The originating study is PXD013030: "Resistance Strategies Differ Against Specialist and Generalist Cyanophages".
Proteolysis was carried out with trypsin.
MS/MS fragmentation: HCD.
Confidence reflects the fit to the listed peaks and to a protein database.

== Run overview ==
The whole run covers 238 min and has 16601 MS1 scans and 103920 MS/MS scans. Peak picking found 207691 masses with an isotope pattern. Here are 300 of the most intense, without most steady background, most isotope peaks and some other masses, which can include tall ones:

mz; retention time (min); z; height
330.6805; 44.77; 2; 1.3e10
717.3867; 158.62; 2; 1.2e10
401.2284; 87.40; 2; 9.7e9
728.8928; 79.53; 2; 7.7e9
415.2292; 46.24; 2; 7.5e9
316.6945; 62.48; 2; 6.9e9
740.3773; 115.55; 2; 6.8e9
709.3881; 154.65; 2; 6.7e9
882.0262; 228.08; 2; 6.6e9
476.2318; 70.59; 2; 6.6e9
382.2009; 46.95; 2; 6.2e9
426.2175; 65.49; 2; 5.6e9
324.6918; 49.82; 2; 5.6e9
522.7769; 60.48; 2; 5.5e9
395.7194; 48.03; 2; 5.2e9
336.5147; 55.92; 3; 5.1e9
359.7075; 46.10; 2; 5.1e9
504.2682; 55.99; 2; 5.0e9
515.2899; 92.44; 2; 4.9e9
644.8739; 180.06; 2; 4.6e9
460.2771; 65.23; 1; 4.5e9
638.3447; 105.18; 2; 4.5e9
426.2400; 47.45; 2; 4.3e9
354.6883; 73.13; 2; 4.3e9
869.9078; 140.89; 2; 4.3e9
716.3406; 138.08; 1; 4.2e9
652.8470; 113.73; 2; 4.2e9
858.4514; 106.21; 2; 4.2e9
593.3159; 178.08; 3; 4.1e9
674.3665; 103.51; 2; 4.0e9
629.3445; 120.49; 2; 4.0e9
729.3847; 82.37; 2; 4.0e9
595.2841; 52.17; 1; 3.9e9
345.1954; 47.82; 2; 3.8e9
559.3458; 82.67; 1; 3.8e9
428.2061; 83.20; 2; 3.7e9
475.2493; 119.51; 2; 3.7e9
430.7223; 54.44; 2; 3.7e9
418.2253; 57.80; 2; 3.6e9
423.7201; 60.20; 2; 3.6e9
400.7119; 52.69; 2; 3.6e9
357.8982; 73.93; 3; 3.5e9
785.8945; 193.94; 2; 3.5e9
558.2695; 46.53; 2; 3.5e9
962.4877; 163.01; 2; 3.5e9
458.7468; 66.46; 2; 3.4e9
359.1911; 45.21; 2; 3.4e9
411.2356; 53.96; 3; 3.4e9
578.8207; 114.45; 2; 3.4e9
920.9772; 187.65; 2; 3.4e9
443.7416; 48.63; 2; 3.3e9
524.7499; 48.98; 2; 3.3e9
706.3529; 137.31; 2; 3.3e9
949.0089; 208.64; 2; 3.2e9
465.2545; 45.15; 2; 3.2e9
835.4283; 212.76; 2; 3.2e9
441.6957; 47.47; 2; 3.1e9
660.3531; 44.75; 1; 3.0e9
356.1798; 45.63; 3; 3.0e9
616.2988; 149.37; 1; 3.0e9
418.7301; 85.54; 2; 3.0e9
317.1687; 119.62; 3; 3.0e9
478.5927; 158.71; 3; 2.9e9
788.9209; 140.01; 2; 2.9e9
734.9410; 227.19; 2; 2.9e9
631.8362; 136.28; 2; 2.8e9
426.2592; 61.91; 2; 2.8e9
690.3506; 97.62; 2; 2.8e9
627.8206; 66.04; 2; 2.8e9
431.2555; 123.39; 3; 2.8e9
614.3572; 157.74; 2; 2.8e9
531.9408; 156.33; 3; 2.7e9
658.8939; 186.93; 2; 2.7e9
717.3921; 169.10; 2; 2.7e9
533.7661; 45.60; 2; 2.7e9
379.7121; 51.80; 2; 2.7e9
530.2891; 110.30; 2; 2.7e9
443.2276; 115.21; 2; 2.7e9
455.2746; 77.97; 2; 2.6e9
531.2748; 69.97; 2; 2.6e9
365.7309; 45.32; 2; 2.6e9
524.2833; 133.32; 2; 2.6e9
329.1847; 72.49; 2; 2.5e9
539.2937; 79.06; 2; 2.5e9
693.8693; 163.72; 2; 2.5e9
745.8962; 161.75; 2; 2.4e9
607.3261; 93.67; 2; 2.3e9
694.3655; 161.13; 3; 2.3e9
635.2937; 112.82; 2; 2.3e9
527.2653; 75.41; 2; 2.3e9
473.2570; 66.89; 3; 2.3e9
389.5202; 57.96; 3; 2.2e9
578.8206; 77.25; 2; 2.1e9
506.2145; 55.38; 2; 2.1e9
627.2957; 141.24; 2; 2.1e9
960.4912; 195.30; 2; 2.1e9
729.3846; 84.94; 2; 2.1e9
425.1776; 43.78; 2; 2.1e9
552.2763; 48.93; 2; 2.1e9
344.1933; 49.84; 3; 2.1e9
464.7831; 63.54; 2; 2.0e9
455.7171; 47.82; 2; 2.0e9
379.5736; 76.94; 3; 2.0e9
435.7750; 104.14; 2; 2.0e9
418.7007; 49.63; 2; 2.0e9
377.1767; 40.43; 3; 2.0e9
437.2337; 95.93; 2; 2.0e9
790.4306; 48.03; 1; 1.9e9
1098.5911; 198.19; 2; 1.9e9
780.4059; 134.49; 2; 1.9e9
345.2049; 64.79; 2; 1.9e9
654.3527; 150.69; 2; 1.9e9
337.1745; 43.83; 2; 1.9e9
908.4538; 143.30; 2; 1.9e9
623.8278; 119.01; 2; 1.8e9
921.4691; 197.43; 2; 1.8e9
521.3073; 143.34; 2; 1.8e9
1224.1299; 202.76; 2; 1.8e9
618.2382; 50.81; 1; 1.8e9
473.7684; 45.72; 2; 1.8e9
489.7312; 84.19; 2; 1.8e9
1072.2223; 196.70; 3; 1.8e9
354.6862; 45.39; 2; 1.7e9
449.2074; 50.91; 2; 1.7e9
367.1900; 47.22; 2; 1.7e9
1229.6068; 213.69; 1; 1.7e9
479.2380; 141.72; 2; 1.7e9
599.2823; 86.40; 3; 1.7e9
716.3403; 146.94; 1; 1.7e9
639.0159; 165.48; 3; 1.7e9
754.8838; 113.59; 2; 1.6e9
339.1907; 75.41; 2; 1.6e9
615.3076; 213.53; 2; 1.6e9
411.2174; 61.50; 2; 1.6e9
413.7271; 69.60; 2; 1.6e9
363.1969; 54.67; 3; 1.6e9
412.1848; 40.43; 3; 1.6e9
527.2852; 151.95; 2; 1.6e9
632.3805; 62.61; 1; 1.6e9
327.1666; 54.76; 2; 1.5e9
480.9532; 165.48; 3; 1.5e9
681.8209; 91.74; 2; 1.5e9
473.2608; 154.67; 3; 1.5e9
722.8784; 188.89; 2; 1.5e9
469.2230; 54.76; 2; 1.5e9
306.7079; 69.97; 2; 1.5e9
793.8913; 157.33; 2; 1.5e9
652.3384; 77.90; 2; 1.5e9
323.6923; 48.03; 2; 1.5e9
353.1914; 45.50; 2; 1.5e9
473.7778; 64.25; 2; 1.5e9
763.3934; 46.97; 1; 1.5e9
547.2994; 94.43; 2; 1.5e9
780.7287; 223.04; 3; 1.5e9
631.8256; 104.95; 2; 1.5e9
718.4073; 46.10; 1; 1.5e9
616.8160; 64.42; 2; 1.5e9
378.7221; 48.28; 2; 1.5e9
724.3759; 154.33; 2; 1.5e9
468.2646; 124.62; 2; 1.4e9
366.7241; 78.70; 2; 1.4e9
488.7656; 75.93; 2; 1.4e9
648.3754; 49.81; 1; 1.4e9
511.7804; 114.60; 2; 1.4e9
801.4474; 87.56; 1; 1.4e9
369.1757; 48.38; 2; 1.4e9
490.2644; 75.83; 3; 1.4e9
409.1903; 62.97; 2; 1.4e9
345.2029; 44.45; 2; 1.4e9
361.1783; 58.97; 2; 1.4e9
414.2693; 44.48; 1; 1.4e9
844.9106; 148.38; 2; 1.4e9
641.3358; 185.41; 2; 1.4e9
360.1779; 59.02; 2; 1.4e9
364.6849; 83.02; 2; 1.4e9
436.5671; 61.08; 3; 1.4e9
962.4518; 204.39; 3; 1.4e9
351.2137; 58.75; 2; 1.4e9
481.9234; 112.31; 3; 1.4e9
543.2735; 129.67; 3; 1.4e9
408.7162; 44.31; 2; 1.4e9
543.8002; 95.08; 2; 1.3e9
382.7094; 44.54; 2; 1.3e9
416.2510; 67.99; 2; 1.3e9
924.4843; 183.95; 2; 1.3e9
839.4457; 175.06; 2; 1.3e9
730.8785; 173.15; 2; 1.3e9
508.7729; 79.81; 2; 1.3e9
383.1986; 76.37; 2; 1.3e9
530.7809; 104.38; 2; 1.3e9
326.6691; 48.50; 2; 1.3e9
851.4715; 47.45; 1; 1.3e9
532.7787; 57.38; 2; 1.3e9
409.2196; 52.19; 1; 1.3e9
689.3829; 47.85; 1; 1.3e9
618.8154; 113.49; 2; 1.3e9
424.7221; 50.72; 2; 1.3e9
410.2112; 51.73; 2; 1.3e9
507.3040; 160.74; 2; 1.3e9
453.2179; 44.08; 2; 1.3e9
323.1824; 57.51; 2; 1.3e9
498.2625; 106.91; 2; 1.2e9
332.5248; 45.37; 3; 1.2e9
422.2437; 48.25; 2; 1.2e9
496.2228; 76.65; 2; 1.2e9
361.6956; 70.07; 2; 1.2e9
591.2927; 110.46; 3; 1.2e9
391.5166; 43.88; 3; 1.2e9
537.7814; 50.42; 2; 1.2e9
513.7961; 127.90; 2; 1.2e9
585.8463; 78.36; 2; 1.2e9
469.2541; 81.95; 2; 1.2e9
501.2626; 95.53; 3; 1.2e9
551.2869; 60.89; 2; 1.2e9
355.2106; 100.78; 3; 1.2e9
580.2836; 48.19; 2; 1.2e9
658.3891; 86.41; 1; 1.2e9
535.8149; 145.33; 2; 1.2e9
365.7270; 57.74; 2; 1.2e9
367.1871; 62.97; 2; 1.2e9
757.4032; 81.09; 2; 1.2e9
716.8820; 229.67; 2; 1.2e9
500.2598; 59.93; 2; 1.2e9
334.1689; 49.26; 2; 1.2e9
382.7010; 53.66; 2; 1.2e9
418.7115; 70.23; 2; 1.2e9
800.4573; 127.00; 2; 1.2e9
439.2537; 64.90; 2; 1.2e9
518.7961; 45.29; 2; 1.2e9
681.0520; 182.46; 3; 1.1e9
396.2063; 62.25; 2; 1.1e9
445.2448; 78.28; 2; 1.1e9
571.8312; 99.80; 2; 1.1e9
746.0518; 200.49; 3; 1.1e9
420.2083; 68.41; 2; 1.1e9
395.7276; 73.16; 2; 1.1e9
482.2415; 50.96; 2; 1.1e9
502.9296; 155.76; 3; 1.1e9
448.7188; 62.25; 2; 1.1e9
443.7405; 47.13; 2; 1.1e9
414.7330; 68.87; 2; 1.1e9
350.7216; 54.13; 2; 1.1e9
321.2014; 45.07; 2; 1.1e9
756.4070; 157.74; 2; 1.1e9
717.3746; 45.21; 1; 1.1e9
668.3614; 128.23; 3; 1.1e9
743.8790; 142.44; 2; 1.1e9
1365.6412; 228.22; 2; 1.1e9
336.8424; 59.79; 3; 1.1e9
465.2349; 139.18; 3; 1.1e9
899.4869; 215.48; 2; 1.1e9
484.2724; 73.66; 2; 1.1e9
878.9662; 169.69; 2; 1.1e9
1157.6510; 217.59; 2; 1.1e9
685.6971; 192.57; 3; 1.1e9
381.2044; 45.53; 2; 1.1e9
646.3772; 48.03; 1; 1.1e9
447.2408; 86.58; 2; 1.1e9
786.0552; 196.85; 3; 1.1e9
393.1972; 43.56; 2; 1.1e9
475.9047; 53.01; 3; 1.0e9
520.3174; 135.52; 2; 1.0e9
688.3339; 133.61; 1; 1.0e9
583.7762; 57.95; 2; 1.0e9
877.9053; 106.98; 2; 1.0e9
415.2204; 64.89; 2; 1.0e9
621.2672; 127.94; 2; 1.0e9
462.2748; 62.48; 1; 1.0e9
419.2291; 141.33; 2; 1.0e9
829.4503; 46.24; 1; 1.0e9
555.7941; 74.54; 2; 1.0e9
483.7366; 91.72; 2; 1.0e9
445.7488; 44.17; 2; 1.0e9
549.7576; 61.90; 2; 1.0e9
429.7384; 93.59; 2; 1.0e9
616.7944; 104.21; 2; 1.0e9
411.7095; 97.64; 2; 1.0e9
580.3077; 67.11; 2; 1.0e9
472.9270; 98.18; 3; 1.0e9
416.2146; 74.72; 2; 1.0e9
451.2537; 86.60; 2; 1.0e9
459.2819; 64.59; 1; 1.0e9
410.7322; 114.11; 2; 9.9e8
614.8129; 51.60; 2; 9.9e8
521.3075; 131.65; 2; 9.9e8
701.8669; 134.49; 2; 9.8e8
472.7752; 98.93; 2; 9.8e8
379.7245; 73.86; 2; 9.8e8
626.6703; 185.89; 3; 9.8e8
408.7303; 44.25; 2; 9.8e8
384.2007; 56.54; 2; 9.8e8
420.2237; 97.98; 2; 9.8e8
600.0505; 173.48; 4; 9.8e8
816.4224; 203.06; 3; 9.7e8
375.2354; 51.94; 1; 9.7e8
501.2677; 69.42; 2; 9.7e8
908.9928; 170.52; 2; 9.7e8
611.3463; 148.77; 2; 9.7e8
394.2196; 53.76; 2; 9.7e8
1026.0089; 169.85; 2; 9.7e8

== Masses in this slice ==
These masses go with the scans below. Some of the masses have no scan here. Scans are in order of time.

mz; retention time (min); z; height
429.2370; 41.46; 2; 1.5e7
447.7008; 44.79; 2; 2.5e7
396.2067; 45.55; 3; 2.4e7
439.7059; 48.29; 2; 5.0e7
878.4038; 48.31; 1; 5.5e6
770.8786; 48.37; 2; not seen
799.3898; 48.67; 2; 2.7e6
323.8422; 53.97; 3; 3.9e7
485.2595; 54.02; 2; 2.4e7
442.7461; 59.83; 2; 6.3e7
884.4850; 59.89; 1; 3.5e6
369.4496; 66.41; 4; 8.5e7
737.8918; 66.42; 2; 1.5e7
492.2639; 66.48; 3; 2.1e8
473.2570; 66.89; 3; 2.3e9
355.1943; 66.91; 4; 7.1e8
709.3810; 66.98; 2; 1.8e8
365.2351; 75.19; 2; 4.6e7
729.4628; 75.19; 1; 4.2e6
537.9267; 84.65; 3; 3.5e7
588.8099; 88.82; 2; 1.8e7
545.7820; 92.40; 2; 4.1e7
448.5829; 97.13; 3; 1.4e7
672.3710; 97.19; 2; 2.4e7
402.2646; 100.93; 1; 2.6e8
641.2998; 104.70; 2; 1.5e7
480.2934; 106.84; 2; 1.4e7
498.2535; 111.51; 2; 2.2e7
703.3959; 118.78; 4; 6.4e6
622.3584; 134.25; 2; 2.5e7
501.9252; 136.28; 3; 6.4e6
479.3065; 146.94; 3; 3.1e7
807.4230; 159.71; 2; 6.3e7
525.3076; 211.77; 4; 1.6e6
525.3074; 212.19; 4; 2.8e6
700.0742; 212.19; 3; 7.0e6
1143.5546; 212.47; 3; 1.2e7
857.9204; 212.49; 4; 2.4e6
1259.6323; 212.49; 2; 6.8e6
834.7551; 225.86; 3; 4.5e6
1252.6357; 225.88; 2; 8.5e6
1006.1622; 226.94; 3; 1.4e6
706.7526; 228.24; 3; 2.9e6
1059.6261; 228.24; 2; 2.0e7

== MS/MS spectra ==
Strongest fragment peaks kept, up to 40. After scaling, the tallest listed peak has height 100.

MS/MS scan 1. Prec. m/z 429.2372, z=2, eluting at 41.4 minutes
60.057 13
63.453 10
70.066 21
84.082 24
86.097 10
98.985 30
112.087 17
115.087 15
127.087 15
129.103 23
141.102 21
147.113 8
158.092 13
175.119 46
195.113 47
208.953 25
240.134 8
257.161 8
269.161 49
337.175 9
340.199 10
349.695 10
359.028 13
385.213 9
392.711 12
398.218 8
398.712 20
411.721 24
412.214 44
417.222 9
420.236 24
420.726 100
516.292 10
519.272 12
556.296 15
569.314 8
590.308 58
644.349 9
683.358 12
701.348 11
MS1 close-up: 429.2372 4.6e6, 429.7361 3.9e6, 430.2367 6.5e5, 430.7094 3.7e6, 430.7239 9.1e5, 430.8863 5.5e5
Match: [Carbamidomethyl]-RQVGANR
Confidence: 0.80
Other possibilities: none close
Assignments: imm(R-NH3) (112.087) | y1-NH3+ (158.092) | y1+ (175.119) | y4+ (417.222) | precursor-H2O++ (420.236) | precursor-NH3++ (420.726) | y5+ (516.292) | b5+ (569.314) | y6+ (644.349) | b6+ (683.358)

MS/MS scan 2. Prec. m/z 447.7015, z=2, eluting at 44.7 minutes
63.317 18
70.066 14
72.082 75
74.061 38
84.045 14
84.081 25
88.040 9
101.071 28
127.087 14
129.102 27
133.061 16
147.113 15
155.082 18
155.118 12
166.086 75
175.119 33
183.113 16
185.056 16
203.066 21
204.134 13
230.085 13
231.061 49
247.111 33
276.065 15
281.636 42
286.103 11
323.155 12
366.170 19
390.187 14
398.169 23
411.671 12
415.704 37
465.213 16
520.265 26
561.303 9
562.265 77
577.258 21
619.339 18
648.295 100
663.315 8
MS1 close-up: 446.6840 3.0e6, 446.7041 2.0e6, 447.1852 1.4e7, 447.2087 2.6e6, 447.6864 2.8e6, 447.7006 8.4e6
Match: VM[Oxidation]AEASDR
Confidence: 0.98
Other possibilities: none close
Assignments: imm(V) (72.082) | imm(E-H2O) (84.045) | imm(D) (88.040) | y1+ (175.119) | b2-CH4SO+ (183.113) | b2+ (247.111) | y7-CH4SO++ (366.170) | y7++ (398.169) | precursor-CH4SO++ (415.704) | y5+ (577.258) | y6+ (648.295)

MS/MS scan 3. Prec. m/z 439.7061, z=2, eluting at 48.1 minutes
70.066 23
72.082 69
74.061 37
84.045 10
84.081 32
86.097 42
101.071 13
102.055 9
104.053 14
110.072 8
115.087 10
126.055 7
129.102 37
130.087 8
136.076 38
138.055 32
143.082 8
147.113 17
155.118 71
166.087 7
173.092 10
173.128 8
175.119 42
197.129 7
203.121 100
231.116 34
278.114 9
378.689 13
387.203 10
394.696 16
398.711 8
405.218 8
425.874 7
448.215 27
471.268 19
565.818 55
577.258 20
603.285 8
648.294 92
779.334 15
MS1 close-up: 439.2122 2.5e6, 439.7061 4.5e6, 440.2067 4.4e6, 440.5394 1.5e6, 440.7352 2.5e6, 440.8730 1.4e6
Against scan 2, the neutral mass is about 15.99 Da lighter. The peaks in common include scan 2's y1+, y5+ and y6+. Shifted by that mass: that scan's b2+ to 231.116.
Match: VMAEASDR
Confidence: 0.99
Other possibilities: none close
Assignments: imm(V) (72.082) | imm(E-H2O) (84.045) | imm(E) (102.055) | imm(M) (104.053) | y1+ (175.119) | a2+ (203.121) | b2+ (231.116) | y4+ (448.215) | y5+ (577.258) | y6+ (648.294) | y7+ (779.334)

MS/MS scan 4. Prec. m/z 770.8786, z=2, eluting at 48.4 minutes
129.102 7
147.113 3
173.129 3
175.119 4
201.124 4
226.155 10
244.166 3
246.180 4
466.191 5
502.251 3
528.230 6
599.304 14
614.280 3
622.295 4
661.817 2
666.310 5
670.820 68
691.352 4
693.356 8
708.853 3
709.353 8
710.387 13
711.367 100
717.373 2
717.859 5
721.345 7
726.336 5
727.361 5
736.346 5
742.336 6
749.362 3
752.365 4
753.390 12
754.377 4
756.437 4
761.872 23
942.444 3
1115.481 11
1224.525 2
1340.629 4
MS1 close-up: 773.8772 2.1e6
Match: VTPKGESDQPPEEK
Confidence: 0.99
Other possibilities: none close
Assignments: y1-H2O+ (129.102) | y1+ (147.113) | a2+ (173.129) | b2+ (201.124) | int PK (226.155) | y4+ (502.251) | y5+ (599.304) | int PKGESD (614.280) | y11++ (622.295) | y12-H2O++ (661.817) | y12++ (670.820) | y6-H2O+ (709.353) | y13++ (721.345) | y6+ (727.361) | precursor-H2O++ (761.872) | b9+ (942.444) | y10+ (1115.481) | y12+ (1340.629)

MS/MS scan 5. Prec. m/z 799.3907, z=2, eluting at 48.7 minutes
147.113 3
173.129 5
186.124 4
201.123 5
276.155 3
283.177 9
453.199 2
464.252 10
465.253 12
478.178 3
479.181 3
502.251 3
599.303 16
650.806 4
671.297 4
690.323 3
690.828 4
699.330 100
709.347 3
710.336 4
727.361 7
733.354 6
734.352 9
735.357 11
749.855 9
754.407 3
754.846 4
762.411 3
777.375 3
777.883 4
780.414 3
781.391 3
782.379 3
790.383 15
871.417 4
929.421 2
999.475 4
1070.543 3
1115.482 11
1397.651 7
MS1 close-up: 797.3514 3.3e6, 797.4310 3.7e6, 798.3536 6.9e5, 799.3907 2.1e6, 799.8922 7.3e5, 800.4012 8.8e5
Compared with scan 4, the neutral mass is about 57.02 Da heavier. Shared peaks include that scan's b2+, y1+, y4+, y5+, y6+ and y10+. Moved by the same mass, divided by the ion's charge: that scan's b9+ to 999.475, y11++ to 650.806, y12+ to 1397.651, y12++ to 699.330, y13++ to 749.855.
Match: VTPK[Carbamidomethyl]GESDQPPEEK
Confidence: 0.70
Other possibilities: VTPKGE[Carbamidomethyl]SDQPPEEK (prob. 0.05)
Same sequence; the site is what is uncertain.
Assignments (first sequence): y1+ (147.113) | a2+ (173.129) | b2+ (201.123) | y2+ (276.155) | int PK[Carbamidomethyl] (283.177) | int PPEE (453.199) | y4+ (502.251) | y5+ (599.303) | y11++ (650.806) | int PK[Carbamidomethyl]GESD (671.297) | y12-H2O++ (690.323) | y12-H2O++ M+1 (690.828) | y12++ (699.330) | y6-H2O+ (709.347) | y6-NH3+ (710.336) | y6+ (727.361) | y13++ (749.855) | precursor-H2O++ (790.383) | b8+ (871.417) | y8+ (929.421) | b9+ (999.475) | y10+ (1115.482) | y12+ (1397.651)

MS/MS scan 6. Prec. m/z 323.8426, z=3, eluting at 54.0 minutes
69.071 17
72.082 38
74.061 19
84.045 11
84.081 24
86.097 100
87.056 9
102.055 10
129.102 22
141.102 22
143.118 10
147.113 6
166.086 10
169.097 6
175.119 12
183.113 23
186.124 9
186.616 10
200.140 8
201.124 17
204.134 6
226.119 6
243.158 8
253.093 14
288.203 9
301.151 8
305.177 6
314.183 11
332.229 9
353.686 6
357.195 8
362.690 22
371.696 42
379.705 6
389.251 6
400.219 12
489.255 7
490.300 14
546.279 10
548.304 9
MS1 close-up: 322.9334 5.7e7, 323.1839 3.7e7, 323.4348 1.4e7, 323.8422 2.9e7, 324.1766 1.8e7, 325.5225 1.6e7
Match: NIDHTTLR
Confidence: 0.99
Other possibilities: none close
Assignments: imm(T) (74.061) | imm(L/I) (86.097) | a1+ (87.056) | y1+ (175.119) | y3-H2O++ (186.124) | y3-NH3++ (186.616) | a2+ (200.140) | int DH (253.093) | y2+ (288.203) | y5-H2O++ (305.177) | y5++ (314.183) | y6-H2O++ (362.690) | y6++ (371.696) | y3+ (389.251) | y4+ (490.300)

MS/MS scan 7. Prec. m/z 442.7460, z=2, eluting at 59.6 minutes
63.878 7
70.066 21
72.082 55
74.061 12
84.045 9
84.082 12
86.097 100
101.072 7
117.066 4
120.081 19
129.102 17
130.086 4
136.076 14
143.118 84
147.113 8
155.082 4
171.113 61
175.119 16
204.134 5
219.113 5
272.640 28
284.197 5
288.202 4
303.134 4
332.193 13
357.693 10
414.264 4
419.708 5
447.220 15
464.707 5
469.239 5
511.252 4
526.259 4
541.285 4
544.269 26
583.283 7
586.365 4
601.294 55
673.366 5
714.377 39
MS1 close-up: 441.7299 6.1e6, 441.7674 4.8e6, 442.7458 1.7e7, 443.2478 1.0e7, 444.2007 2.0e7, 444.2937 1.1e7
Match: AVIGPN[Deamidated]GAGK
Confidence: 0.99
Other possibilities: none close
Assignments: imm(P) (70.066) | imm(V) (72.082) | imm(K-NH3) (84.082) | imm(L/I) (86.097) | y1-H2O+ (129.102) | y1-NH3+ (130.086) | a2+ (143.118) | y1+ (147.113) | int GP (155.082) | b2+ (171.113) | y2+ (204.134) | y6++ (272.640) | b3+ (284.197) | y4+ (332.193) | y8++ (357.693) | y5+ (447.220) | y6+ (544.269) | y7+ (601.294) | y8+ (714.377)

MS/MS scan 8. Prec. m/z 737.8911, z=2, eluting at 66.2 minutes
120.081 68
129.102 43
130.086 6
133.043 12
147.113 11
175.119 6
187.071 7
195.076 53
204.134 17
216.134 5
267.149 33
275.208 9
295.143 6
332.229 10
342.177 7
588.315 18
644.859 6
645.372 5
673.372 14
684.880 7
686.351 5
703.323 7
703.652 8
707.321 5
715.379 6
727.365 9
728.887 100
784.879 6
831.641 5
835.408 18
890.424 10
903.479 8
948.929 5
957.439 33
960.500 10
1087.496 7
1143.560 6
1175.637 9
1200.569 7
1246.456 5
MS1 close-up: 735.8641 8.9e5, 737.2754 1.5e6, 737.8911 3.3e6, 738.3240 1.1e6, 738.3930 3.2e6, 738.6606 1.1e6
Match: EGISK[Carbamidomethyl]DEAEALKK
Confidence: 0.35
Other possibilities: EGISKD[Carbamidomethyl]EAEALKK (prob. 0.10); EGISKDE[Carbamidomethyl]AEALKK (prob. 0.10); EGISKDEAE[Carbamidomethyl]ALKK (prob. 0.10)
Same sequence; the site is what is uncertain.
Assignments (first sequence): y1-H2O+ (129.102) | y1-NH3+ (130.086) | y1+ (147.113) | b2+ (187.071) | y2+ (275.208) | y10++ (588.315) | y11++ (644.859) | y12++ (673.372) | precursor-H2O++ (728.887) | y8+ (903.479) | b10+ (1087.496) | y10+ (1175.637) | b11+ (1200.569)

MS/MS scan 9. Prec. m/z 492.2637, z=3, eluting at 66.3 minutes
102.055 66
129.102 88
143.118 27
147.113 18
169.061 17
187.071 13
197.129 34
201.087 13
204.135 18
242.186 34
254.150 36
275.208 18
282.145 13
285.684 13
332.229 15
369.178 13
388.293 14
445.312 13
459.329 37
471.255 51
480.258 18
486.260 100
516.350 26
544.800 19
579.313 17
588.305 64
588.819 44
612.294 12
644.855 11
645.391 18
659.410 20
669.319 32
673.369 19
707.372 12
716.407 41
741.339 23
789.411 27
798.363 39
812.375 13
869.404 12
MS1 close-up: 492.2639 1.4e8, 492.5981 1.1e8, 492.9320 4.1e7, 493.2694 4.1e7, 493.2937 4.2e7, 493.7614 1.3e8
Match: EGISK[Carbamidomethyl]DEAEALKK
Confidence: 0.35
Other possibilities: EGISKD[Carbamidomethyl]EAEALKK (prob. 0.10); EGISKDEAEALK[Carbamidomethyl]K (prob. 0.10); EGISKDE[Carbamidomethyl]AEALKK (prob. 0.10)
Same sequence; the site is what is uncertain.
Assignments (first sequence): a1+ (102.055) | y1-H2O+ (129.102) | y1+ (147.113) | b2-H2O+ (169.061) | b2+ (187.071) | int EA (201.087) | int LK (242.186) | y2+ (275.208) | b3-H2O+ (282.145) | y5-H2O++ (285.684) | b4-H2O+ (369.178) | y3+ (388.293) | y4+ (459.329) | precursor-H2O+++ (486.260) | y9++ (544.800) | y10-H2O++ (579.313) | y11++ (644.855) | y6+ (659.410) | b6-H2O+ (669.319) | y12++ (673.369) | b7-H2O+ (798.363) | b8-H2O+ (869.404)

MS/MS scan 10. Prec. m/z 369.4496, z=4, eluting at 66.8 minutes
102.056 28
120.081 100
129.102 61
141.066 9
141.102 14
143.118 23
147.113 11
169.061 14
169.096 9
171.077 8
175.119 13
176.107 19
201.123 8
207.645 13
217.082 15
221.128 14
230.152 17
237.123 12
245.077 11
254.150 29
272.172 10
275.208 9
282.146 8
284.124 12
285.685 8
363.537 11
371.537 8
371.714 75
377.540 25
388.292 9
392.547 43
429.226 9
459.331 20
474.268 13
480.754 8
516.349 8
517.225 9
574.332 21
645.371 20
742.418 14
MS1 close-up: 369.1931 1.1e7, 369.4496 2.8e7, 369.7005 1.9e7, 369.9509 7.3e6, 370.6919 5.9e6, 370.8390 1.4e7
Match: EGISKDEAE[Carbamidomethyl]ALKK
Confidence: 0.25
Other possibilities: EGISKD[Carbamidomethyl]EAEALKK (prob. 0.20); EGISKDE[Carbamidomethyl]AEALKK (prob. 0.20); EGISK[Carbamidomethyl]DEAEALKK (prob. 0.05)
Same sequence; the site is what is uncertain.
Assignments (first sequence): a1+ (102.056) | y1-H2O+ (129.102) | y1+ (147.113) | b2-H2O+ (169.061) | y2+ (275.208) | b3-H2O+ (282.146) | y9+++ (363.537) | y3+ (388.292) | y10+++ (392.547) | y4+ (459.331) | y8++ (480.754)

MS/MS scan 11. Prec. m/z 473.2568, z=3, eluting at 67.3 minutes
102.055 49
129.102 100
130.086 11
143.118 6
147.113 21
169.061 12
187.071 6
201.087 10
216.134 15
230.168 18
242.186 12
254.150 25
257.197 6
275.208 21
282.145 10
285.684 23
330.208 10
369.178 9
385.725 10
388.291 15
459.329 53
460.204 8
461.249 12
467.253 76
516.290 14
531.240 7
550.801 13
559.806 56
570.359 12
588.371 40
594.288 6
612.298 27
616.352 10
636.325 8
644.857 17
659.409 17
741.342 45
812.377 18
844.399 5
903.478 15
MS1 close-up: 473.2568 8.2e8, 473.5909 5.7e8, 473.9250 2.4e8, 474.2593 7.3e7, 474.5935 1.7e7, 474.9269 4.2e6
Match: EGISKDEAEALKK
Confidence: 0.99
Other possibilities: none close
Assignments: a1+ (102.055) | y1-H2O+ (129.102) | y1-NH3+ (130.086) | y1+ (147.113) | b2-H2O+ (169.061) | b2+ (187.071) | int EA (201.087) | int SK (216.134) | y4++ (230.168) | int LK (242.186) | y2-H2O+ (257.197) | y2+ (275.208) | b3-H2O+ (282.145) | y5-H2O++ (285.684) | y6++ (330.208) | b4-H2O+ (369.178) | y7-H2O++ (385.725) | y3+ (388.291) | y4+ (459.329) | int SKDE (460.204) | precursor-H2O+++ (467.253) | y9++ (516.290) | y10-H2O++ (550.801) | y10++ (559.806) | y5-H2O+ (570.359) | y5+ (588.371) | b6-H2O+ (612.298) | y11++ (616.352) | b12++ (636.325) | y12++ (644.857) | y6+ (659.409) | b7-H2O+ (741.342) | b8-H2O+ (812.377) | y8+ (903.478)

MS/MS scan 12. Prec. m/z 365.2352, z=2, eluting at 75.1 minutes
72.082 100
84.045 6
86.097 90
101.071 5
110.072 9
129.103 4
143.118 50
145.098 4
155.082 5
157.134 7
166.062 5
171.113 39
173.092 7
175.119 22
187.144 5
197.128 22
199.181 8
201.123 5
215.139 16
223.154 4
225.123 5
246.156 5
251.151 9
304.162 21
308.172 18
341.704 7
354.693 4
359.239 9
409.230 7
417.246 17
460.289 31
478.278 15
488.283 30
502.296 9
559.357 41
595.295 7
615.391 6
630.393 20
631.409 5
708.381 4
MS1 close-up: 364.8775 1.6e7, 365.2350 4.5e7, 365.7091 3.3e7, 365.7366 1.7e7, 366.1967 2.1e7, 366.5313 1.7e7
Match: VAVTLAR
Confidence: 0.99
Other possibilities: none close
Assignments: imm(V) (72.082) | imm(L/I) (86.097) | a2+ (143.118) | b2+ (171.113) | y1+ (175.119) | int TL-CO (187.144) | int TL-H2O (197.128) | int VT (201.123) | int TL (215.139) | y2+ (246.156) | y3+ (359.239) | y4+ (460.289) | y5+ (559.357) | y6+ (630.393)

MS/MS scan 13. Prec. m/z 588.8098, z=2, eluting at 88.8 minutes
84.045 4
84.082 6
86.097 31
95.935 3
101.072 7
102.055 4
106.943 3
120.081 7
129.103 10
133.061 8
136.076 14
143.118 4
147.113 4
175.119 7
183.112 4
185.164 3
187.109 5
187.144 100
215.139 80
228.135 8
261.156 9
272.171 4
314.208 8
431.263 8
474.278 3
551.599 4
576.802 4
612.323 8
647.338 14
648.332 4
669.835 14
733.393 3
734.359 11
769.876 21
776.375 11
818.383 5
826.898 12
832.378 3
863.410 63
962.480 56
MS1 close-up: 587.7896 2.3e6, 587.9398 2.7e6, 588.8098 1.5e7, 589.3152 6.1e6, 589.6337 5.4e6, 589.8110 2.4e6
Match: TLVSESEGLNK
Confidence: 0.99
Other possibilities: none close
Assignments: imm(E-H2O) (84.045) | imm(K-NH3) (84.082) | imm(L/I) (86.097) | imm(E) (102.055) | y1-H2O+ (129.103) | y1+ (147.113) | int VS (187.109) | a2+ (187.144) | b2+ (215.139) | int LN (228.135) | y2+ (261.156) | b3+ (314.208) | y4+ (431.263) | y6+ (647.338) | y7+ (776.375) | y8+ (863.410) | y9+ (962.480)

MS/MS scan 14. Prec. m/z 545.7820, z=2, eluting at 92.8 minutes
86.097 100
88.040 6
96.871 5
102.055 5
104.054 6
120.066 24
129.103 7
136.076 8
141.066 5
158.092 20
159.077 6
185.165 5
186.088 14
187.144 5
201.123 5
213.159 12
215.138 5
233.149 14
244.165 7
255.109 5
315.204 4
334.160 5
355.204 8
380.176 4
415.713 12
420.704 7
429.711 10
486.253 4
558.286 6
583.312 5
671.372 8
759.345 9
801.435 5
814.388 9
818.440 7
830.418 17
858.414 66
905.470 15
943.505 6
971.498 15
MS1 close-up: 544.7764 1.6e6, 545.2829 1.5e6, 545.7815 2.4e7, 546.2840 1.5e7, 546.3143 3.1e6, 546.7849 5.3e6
Match: TGMDRPTVIT
Confidence: 0.99
Other possibilities: none close
Assignments: imm(L/I) (86.097) | imm(D) (88.040) | y1-H2O+ (102.055) | imm(M) (104.054) | y1+ (120.066) | b2-H2O+ (141.066) | b2+ (159.077) | int VI-CO (185.165) | int TV (201.123) | int VI (213.159) | y2-H2O+ (215.138) | y2+ (233.149) | b7++ (380.176) | b8-H2O++ (420.704) | b8++ (429.711) | b9++ (486.253) | b7+ (759.345) | a8+ (830.418) | b8+ (858.414) | a9+ (943.505) | b9+ (971.498)

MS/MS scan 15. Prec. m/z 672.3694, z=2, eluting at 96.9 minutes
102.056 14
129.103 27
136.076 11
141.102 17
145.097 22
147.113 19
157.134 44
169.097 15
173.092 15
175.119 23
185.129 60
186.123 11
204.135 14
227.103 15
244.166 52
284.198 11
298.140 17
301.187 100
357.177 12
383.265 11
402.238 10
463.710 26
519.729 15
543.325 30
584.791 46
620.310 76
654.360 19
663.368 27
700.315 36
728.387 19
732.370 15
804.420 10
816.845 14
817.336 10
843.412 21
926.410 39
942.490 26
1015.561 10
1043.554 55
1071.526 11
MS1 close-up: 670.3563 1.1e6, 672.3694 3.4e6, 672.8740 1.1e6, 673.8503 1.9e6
Match: RTEPFTPLTPGK
Confidence: 0.90
Other possibilities: none close
Assignments: imm(E) (102.056) | y1-H2O+ (129.103) | y1+ (147.113) | y2-H2O+ (186.123) | y2+ (204.135) | y3+ (301.187) | y4+ (402.238) | precursor-H2O++ (663.368) | b6+ (732.370) | a9+ (1015.561) | b9+ (1043.554)

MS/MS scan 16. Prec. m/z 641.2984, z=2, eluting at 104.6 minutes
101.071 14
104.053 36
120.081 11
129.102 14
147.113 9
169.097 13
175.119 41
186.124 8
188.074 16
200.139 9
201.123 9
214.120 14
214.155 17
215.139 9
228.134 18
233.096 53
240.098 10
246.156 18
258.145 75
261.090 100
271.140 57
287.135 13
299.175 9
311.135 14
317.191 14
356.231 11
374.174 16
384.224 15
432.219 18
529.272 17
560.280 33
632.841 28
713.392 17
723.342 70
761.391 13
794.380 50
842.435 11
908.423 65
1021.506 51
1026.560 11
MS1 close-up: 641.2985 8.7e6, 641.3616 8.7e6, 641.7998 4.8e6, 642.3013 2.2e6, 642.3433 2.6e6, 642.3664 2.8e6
Match: MELNAYQDAAR
Confidence: 0.99
Other possibilities: none close
Assignments: imm(Q) (101.071) | imm(M) (104.053) | y1+ (175.119) | int LN-CO (200.139) | int LN (228.134) | a2+ (233.096) | y2+ (246.156) | b2+ (261.090) | y3+ (317.191) | b3+ (374.174) | y4+ (432.219) | y5+ (560.280) | y6+ (723.342) | y7+ (794.380) | y8+ (908.423) | y9+ (1021.506)

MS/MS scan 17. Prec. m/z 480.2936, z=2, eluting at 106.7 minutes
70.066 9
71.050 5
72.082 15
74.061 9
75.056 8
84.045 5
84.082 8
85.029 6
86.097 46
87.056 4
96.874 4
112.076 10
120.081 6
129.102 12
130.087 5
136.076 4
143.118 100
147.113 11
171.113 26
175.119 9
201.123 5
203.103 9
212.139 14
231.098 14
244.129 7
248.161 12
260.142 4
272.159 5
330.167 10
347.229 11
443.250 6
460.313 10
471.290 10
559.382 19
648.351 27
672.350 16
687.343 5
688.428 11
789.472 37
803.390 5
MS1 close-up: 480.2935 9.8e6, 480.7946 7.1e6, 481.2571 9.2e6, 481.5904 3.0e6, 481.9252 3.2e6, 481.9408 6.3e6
Match: GITEVIVTK
Confidence: 0.99
Other possibilities: none close
Assignments: imm(V) (72.082) | imm(T) (74.061) | imm(E-H2O) (84.045) | imm(K-NH3) (84.082) | imm(L/I) (86.097) | y1-H2O+ (129.102) | y1-NH3+ (130.087) | a2+ (143.118) | y1+ (147.113) | b2+ (171.113) | int VT (201.123) | int TE-CO (203.103) | int TE (231.098) | y2+ (248.161) | b3+ (272.159) | int TEV (330.167) | y3+ (347.229) | int ITEV (443.250) | y4+ (460.313) | precursor-H2O++ (471.290) | y5+ (559.382) | y6+ (688.428) | y7+ (789.472)

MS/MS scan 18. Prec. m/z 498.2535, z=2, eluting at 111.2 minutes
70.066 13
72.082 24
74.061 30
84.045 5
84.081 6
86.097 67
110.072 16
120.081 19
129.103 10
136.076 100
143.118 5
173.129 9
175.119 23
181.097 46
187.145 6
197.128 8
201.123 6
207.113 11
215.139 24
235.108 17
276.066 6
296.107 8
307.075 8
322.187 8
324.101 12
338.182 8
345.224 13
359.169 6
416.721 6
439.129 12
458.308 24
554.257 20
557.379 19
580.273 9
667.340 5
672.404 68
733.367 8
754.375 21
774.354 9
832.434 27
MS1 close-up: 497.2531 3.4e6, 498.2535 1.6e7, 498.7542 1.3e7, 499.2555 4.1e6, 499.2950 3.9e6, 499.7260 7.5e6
Match: YC[Carbamidomethyl]DVLAVR
Confidence: 0.99
Other possibilities: none close
Assignments: imm(V) (72.082) | imm(L/I) (86.097) | imm(Y) (136.076) | y1+ (175.119) | int C[Carbamidomethyl]D (276.066) | a2+ (296.107) | b2+ (324.101) | y3+ (345.224) | y7++ (416.721) | b3+ (439.129) | y4+ (458.308) | y5+ (557.379) | y6+ (672.404) | y7+ (832.434)

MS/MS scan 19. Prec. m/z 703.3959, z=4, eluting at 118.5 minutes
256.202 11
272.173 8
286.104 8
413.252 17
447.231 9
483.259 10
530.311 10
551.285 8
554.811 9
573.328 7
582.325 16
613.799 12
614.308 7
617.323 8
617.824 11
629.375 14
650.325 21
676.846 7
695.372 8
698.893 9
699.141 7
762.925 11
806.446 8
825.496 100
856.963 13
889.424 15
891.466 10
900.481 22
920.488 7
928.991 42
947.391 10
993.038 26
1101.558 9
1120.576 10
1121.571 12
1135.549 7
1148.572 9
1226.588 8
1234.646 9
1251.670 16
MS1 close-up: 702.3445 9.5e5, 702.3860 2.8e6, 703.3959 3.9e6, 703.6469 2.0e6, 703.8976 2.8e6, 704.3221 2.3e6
Match: RLLVERPEDTTTLSTSGKPVVAVGQR with an M+1 precursor
Confidence: 0.90
Other possibilities: none close
Assignments: y8++ (413.252) | y5+ (530.311) | b9++ (554.811) | y6+ (629.375) | precursor-NH3++++ (698.893) | precursor-NH3++++ M+1 (699.141) | b13++ (762.925) | b14++ (806.446) | y8+ (825.496) | b15++ (856.963) | b16++ (900.481) | b17++ (928.991) | b18++ (993.038)

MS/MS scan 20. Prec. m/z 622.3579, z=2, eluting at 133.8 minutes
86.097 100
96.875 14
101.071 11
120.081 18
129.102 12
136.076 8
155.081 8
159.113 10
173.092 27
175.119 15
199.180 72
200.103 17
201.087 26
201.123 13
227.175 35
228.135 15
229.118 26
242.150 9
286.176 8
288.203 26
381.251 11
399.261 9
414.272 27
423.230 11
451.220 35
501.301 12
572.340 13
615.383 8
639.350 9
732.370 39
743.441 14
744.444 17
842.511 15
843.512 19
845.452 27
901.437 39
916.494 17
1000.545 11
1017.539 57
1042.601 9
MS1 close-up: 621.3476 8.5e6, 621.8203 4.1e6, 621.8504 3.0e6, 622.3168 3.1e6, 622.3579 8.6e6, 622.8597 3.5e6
Match: LITALC[Carbamidomethyl]ASPGLK
Confidence: 0.99
Other possibilities: none close
Assignments: imm(L/I) (86.097) | y1-H2O+ (129.102) | int PG (155.081) | int TA (173.092) | a2+ (199.180) | b2+ (227.175) | int ITA (286.176) | b4-H2O+ (381.251) | b4+ (399.261) | y4+ (414.272) | y8++ (423.230) | y5+ (501.301) | y6+ (572.340) | y7+ (732.370) | y8+ (845.452) | y9+ (916.494) | y10+ (1017.539)

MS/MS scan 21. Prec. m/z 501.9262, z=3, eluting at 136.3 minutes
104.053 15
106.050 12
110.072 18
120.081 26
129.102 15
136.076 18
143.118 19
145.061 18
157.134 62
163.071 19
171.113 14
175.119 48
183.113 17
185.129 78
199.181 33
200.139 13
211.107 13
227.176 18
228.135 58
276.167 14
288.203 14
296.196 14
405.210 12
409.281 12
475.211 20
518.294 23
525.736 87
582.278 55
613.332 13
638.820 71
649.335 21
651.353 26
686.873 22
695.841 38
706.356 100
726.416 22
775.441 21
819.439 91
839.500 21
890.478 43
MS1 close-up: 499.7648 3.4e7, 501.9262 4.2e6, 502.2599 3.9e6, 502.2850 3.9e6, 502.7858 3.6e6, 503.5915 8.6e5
Match: LNLLTGMEADRDR
Confidence: 0.99
Other possibilities: none close
Assignments: imm(M) (104.053) | y1+ (175.119) | a2+ (200.139) | b2-NH3+ (211.107) | b2+ (228.135) | y8++ (475.211) | y9++ (525.736) | y10++ (582.278) | y11++ (638.820) | y12++ (695.841)

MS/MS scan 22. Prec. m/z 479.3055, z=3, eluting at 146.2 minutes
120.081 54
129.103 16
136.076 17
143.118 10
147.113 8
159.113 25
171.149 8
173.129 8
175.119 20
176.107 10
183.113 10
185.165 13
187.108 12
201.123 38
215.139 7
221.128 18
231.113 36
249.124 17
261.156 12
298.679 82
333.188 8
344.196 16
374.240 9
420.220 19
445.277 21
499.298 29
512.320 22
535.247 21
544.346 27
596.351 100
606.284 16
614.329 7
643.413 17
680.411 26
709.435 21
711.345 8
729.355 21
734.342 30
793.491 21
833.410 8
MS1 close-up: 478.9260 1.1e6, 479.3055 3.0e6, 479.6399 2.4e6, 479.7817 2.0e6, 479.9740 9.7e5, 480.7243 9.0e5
Match: KQVGVPALVVALNK
Confidence: 0.99
Other possibilities: none close
Assignments: b2-H2O++ (120.081) | y1-H2O+ (129.103) | y1+ (147.113) | y2+ (261.156) | y3+ (374.240) | y4+ (445.277) | b5+ (512.320) | y5+ (544.346) | y6+ (643.413) | b7+ (680.411) | b8+ (793.491)

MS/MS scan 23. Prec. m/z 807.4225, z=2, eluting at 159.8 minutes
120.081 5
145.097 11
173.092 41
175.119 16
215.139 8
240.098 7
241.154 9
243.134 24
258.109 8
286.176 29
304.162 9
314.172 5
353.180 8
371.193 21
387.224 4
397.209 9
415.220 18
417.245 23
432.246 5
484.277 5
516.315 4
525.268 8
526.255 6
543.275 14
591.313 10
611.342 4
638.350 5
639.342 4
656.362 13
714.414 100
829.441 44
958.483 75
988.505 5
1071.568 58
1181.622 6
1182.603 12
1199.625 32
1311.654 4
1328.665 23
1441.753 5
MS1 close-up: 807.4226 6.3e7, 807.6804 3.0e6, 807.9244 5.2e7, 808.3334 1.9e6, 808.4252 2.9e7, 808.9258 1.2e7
Match: TALEQLEDPTVLER
Confidence: 0.99
Other possibilities: none close
Assignments: a2+ (145.097) | b2+ (173.092) | y1+ (175.119) | int LE-CO (215.139) | int EQ-H2O (240.098) | int LE (243.134) | int EQ (258.109) | b3+ (286.176) | y2+ (304.162) | int ALE (314.172) | int LEQ-H2O (353.180) | int LEQ (371.193) | a4+ (387.224) | b4-H2O+ (397.209) | b4+ (415.220) | y3+ (417.245) | int LEQL (484.277) | y4+ (516.315) | b5-H2O+ (525.268) | b5-NH3+ (526.255) | b5+ (543.275) | y10-H2O++ (591.313) | b6-H2O+ (638.350) | b6+ (656.362) | y6+ (714.414) | y7+ (829.441) | y8+ (958.483) | y9+ (1071.568) | y10-H2O+ (1181.622) | y10-NH3+ (1182.603) | y10+ (1199.625) | y11-NH3+ (1311.654) | y11+ (1328.665) | y12+ (1441.753)

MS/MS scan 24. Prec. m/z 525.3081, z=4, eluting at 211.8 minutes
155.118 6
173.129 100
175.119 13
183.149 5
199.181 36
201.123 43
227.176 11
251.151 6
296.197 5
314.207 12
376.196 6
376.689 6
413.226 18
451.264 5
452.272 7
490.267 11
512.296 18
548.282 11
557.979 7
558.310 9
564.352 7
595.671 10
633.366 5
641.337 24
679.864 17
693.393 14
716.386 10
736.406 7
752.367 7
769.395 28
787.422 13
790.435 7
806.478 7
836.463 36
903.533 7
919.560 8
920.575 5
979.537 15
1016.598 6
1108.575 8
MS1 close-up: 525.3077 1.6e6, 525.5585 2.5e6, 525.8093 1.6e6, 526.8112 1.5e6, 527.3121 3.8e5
Match: SLLISILHLEPIQEVTHR
Confidence: 0.99
Other possibilities: none close
Assignments: a2+ (173.129) | y1+ (175.119) | int LL-CO (199.181) | b2+ (201.123) | int LL (227.176) | int LH (251.151) | b3-H2O+ (296.197) | b3+ (314.207) | y6-H2O++ (376.196) | y6-NH3++ (376.689) | y3+ (413.226) | int SILH (451.264) | y8++ (490.267) | y4+ (512.296) | y14+++ (557.979) | y14+++ M+1 (558.310) | y15+++ (595.671) | y16+++ (633.366) | y5+ (641.337) | y11++ (679.864) | y12++ (736.406) | y6-NH3+ (752.367) | y6+ (769.395) | y14++ (836.463) | y8+ (979.537) | y9+ (1108.575)

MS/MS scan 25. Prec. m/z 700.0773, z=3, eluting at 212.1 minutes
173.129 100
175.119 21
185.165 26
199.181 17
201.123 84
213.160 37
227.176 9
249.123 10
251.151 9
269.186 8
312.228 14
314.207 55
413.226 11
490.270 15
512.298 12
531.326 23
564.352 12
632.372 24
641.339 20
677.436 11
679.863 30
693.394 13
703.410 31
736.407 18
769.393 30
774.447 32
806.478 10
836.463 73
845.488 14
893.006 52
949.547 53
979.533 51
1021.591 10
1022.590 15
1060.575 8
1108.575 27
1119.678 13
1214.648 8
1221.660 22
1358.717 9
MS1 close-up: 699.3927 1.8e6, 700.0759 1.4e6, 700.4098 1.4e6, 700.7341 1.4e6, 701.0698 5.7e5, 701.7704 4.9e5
Same neutral mass as scan 24, at another charge and at about the same time. Recurring here: scan 24's y5+, y6+, y8+, y8++, y9+, y11++, y12++ and y14++.
Match: SLLISILHLEPIQEVTHR
Confidence: 0.90
Other possibilities: none close
Assignments: a2+ (173.129) | y1+ (175.119) | int LL-CO (199.181) | b2+ (201.123) | int LL (227.176) | int LH (251.151) | b3+ (314.207) | y3+ (413.226) | y8++ (490.270) | y4+ (512.298) | y5+ (641.339) | y11++ (679.863) | y12++ (736.407) | y6+ (769.393) | y14++ (836.463) | y15++ (893.006) | y16++ (949.547) | y8+ (979.533) | y9+ (1108.575) | b10+ (1119.678) | y10+ (1221.660) | y11+ (1358.717)

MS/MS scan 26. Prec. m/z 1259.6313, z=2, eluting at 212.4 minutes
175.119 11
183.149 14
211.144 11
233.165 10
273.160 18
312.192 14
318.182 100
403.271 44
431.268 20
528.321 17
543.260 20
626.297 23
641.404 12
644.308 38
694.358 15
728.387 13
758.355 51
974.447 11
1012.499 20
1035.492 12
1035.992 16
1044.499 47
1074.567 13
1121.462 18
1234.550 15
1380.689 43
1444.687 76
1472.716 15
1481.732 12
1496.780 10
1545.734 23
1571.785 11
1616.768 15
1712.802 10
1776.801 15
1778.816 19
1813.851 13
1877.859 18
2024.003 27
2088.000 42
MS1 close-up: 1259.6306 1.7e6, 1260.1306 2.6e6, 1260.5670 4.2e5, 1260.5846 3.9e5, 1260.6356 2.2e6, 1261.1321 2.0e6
Match: IGFIPITC[Carbamidomethyl]ATPIIM[Oxidation]SEPM[Oxidation]GFYK
Confidence: 0.99
Other possibilities: none close
Assignments: int IP-CO (183.149) | int IP (211.144) | int PIT (312.192) | b3+ (318.182) | a4+ (403.271) | b4+ (431.268) | b5+ (528.321) | int PITC[Carbamidomethyl]A (543.260) | b6+ (641.404) | int PITC[Carbamidomethyl]AT (644.308) | y6-CH4SO+ (694.358) | y6+ (758.355) | y18-CH4SO++ (1012.499) | y18-H2O++ (1035.492) | y18-NH3++ (1035.992) | y18++ (1044.499) | b10+ (1074.567) | y9+ (1121.462) | y10+ (1234.550) | y12-CH4SO+ (1380.689) | y12+ (1444.687) | y13-CH4SO+ (1481.732) | y13+ (1545.734) | y14+ (1616.768) | y15-CH4SO+ (1712.802) | y15+ (1776.801) | y16-CH4SO+ (1813.851) | y16+ (1877.859) | y18+ (2088.000)

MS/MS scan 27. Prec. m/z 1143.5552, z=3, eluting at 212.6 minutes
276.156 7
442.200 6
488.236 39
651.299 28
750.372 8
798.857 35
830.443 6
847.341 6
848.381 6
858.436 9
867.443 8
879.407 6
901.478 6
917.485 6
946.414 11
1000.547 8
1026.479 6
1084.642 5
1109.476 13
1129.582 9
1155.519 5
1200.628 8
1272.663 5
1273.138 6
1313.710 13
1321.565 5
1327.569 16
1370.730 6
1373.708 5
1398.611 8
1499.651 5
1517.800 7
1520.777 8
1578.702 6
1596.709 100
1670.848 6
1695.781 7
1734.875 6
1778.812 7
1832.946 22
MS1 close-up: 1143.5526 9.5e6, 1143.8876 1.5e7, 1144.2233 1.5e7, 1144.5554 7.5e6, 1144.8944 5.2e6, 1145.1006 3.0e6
Match: LKEAGPSFAVEALGFSEVPTAGDEFEVYPDEK
Confidence: 0.99
Other possibilities: none close
Assignments: y2+ (276.156) | y4+ (488.236) | y5+ (651.299) | y6+ (750.372) | y14++ (798.857) | b8+ (830.443) | b17-H2O++ (858.436) | b17++ (867.443) | y7+ (879.407) | b9+ (901.478) | b10+ (1000.547) | y8+ (1026.479) | b11+ (1129.582) | y9+ (1155.519) | b12+ (1200.628) | b13+ (1313.710) | y11+ (1327.569) | b14+ (1370.730) | y12+ (1398.611) | y13+ (1499.651) | b15+ (1517.800) | y14-H2O+ (1578.702) | y14+ (1596.709) | y15+ (1695.781) | b18+ (1832.946)

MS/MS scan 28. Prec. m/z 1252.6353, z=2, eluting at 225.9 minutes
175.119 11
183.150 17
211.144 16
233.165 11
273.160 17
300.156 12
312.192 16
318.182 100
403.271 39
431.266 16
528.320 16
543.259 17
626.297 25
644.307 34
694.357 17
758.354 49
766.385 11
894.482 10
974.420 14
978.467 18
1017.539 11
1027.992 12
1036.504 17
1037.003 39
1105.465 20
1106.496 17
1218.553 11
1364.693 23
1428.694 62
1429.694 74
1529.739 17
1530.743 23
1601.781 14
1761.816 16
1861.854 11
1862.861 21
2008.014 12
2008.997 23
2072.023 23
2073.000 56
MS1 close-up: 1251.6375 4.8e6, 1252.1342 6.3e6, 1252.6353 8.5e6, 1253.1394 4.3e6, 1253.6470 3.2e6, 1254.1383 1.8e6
Match: IGFIPITC[Carbamidomethyl]ATPIIMSEPM[Oxidation]GFYK with an M+2 precursor
Confidence: 0.85
Other possibilities: none close
Assignments: int PIT (312.192) | b3+ (318.182) | a4+ (403.271) | b4+ (431.266) | b5+ (528.320) | int PITC[Carbamidomethyl]A (543.259) | int PITC[Carbamidomethyl]AT (644.307) | y6-CH4SO+ (694.357) | y6+ (758.354) | y8+ (974.420) | y18-NH3++ (1027.992) | y18++ (1036.504) | y18++ M+1 (1037.003) | y9+ (1105.465) | y10+ (1218.553) | y12-CH4SO+ (1364.693) | y12+ (1428.694) | y12+ M+1 (1429.694) | y13+ (1529.739) | y13+ M+1 (1530.743) | y16+ (1861.854) | y16+ M+1 (1862.861)

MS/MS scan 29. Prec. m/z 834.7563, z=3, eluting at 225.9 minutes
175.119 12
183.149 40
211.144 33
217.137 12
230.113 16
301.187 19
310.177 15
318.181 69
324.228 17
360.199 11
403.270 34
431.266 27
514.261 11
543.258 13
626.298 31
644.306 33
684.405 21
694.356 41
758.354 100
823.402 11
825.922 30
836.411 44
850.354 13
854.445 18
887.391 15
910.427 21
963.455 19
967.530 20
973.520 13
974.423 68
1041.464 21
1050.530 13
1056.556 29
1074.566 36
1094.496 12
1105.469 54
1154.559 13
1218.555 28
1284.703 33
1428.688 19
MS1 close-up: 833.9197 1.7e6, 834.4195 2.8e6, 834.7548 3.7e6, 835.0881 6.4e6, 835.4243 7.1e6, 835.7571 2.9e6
Compared with scan 26, this peptide measures about 16.00 Da lighter. Recurring here: scan 26's b3+, b4+, b10+ and y6+. Moved by the same mass: scan 26's y9+ to 1105.469, y10+ to 1218.555, y12+ to 1428.688.
Match: IGFIPITC[Carbamidomethyl]ATPIIMSEPM[Oxidation]GFYK
Confidence: 0.99
Other possibilities: none close
Assignments: int IP-CO (183.149) | int IP (211.144) | y2+ (310.177) | b3+ (318.181) | int IPI (324.228) | a4+ (403.270) | b4+ (431.266) | y4+ (514.261) | int PITC[Carbamidomethyl]A (543.258) | int PITC[Carbamidomethyl]AT (644.306) | y6-CH4SO+ (694.356) | y6+ (758.354) | y7-CH4SO+ (823.402) | y7+ (887.391) | y8-CH4SO+ (910.427) | b9+ (973.520) | y8+ (974.423) | y9-CH4SO+ (1041.464) | b10-H2O+ (1056.556) | b10+ (1074.566) | y9+ (1105.469) | y10-CH4SO+ (1154.559) | y10+ (1218.555) | b12+ (1284.703) | y12+ (1428.688)

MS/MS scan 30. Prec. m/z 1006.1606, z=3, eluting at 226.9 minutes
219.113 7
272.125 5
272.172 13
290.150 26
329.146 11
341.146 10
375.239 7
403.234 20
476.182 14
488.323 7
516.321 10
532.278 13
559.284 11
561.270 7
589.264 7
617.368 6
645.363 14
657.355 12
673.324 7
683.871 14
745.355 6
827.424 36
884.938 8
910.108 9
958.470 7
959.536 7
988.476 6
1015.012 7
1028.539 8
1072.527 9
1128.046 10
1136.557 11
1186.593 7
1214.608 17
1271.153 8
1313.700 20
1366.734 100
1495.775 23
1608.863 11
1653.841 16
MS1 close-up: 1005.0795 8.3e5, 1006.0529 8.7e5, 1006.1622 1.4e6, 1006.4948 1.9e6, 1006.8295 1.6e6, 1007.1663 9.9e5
Match: AEQM[Oxidation]LGVQDLFDPQDPWAHYITNALK
Confidence: 0.90
Other possibilities: none close
Assignments: b3+ (329.146) | int DPQ (341.146) | b4+ (476.182) | a5+ (561.270) | b5+ (589.264) | y11++ (657.355) | b7+ (745.355) | y14++ (827.424) | y15++ (884.938) | y16++ (958.470) | y8+ (959.536) | y17++ (1015.012) | y18++ (1072.527) | y19-NH3++ (1128.046) | y19++ (1136.557) | y21++ (1214.608) | y22++ (1271.153) | y11+ (1313.700) | y14+ (1653.841)
Apparently also in the isolation window: AFALLEPQLQDLLSAEPR (2+), giving b2+ (219.113) | y2+ (272.172) | b3+ (290.150) | b4+ (403.234) | b5+ (516.321) | y5+ (559.284) | b6+ (645.363) | y9+ (1028.539) | y12+ (1366.734) | y13+ (1495.775) | y14+ (1608.863)

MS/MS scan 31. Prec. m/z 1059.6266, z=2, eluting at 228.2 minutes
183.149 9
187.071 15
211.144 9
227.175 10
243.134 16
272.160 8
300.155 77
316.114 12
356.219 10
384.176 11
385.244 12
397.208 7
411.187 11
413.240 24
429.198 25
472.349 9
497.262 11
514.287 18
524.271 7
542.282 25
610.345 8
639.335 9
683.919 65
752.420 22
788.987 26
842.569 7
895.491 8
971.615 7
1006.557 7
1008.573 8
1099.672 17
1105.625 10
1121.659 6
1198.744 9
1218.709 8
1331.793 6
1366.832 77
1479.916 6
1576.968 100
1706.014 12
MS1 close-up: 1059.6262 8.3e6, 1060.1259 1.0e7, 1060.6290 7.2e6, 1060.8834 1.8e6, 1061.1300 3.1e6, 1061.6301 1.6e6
Match: GELLEPLPAVQESLAVLLVK
Confidence: 0.99
Other possibilities: none close
Assignments: int PL-CO (183.149) | b2+ (187.071) | int PL (211.144) | int LL (227.175) | int EL (243.134) | a3+ (272.160) | b3+ (300.155) | int ELL (356.219) | a4+ (385.244) | b4+ (413.240) | y4+ (472.349) | a5+ (514.287) | b5-H2O+ (524.271) | b5+ (542.282) | b6+ (639.335) | y13++ (683.919) | b7+ (752.420) | y15++ (788.987) | y8+ (842.569) | y9+ (971.615) | y10+ (1099.672) | y11+ (1198.744) | y13+ (1366.832) | y14+ (1479.916) | y15+ (1576.968) | y16+ (1706.014)

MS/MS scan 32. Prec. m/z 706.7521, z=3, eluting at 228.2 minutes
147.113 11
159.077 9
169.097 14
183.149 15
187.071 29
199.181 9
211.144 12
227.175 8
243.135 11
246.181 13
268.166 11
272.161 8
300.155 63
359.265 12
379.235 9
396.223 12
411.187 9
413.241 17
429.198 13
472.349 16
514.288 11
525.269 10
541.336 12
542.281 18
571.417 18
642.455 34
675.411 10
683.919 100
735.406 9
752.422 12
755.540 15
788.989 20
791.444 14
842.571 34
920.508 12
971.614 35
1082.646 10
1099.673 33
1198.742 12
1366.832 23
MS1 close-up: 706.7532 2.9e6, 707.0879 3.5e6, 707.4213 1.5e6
Same neutral mass as scan 31, in a different charge state and at about the same time. Recurring here: that scan's y4+, y8+, y9+, y10+, y11+, y13+, y13++ and y15++.
Match: GELLEPLPAVQESLAVLLVK
Confidence: 0.99
Other possibilities: none close
Assignments: y1+ (147.113) | a2+ (159.077) | int PA (169.097) | int PL-CO (183.149) | b2+ (187.071) | int LL-CO (199.181) | int PL (211.144) | int LL (227.175) | int EL (243.135) | y2+ (246.181) | int PAV (268.166) | a3+ (272.161) | b3+ (300.155) | y3+ (359.265) | int PLPA (379.235) | int PAVQ (396.223) | b4+ (413.241) | y4+ (472.349) | a5+ (514.288) | int PAVQE (525.269) | y10-H2O++ (541.336) | b5+ (542.281) | y5+ (571.417) | y6+ (642.455) | y13-NH3++ (675.411) | y13++ (683.919) | b7+ (752.422) | y7+ (755.540) | y15++ (788.989) | y8+ (842.571) | b9+ (920.508) | y9+ (971.614) | y10-NH3+ (1082.646) | y10+ (1099.673) | y11+ (1198.742) | y13+ (1366.832)

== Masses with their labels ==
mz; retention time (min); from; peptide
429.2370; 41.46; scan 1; [Carbamidomethyl]-RQVGANR (uncertain)
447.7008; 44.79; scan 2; VM[Oxidation]AEASDR
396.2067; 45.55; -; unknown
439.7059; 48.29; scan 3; VMAEASDR
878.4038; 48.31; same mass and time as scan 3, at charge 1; VMAEASDR
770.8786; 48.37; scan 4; VTPKGESDQPPEEK
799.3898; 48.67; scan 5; VTPK[Carbamidomethyl]GESDQPPEEK (uncertain)
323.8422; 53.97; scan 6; NIDHTTLR
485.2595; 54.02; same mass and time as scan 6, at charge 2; NIDHTTLR
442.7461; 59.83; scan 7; AVIGPN[Deamidated]GAGK
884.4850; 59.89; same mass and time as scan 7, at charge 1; AVIGPN[Deamidated]GAGK
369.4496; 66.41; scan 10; EGISKDEAE[Carbamidomethyl]ALKK (only a guess)
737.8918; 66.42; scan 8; EGISK[Carbamidomethyl]DEAEALKK (only a guess)
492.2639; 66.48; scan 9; EGISK[Carbamidomethyl]DEAEALKK (only a guess)
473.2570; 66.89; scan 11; EGISKDEAEALKK
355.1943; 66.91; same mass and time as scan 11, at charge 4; EGISKDEAEALKK
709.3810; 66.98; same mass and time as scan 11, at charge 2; EGISKDEAEALKK
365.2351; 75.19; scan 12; VAVTLAR
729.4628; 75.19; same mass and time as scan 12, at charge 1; VAVTLAR
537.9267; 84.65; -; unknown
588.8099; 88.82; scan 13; TLVSESEGLNK
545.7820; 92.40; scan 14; TGMDRPTVIT
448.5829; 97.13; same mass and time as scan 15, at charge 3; RTEPFTPLTPGK
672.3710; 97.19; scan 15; RTEPFTPLTPGK
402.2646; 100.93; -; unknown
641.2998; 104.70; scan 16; MELNAYQDAAR
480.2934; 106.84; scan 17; GITEVIVTK
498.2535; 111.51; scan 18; YC[Carbamidomethyl]DVLAVR
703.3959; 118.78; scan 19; RLLVERPEDTTTLSTSGKPVVAVGQR with an M+1 precursor
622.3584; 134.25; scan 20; LITALC[Carbamidomethyl]ASPGLK
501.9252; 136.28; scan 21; LNLLTGMEADRDR
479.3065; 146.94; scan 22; KQVGVPALVVALNK
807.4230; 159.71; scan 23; TALEQLEDPTVLER
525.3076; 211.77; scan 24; SLLISILHLEPIQEVTHR
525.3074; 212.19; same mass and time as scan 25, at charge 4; SLLISILHLEPIQEVTHR
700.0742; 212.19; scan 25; SLLISILHLEPIQEVTHR
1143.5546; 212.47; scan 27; LKEAGPSFAVEALGFSEVPTAGDEFEVYPDEK
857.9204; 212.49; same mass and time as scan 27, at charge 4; LKEAGPSFAVEALGFSEVPTAGDEFEVYPDEK
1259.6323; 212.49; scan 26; IGFIPITC[Carbamidomethyl]ATPIIM[Oxidation]SEPM[Oxidation]GFYK
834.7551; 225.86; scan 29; IGFIPITC[Carbamidomethyl]ATPIIMSEPM[Oxidation]GFYK
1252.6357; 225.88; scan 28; IGFIPITC[Carbamidomethyl]ATPIIMSEPM[Oxidation]GFYK with an M+2 precursor
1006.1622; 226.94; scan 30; AEQM[Oxidation]LGVQDLFDPQDPWAHYITNALK
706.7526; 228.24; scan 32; GELLEPLPAVQESLAVLLVK
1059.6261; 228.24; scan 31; GELLEPLPAVQESLAVLLVK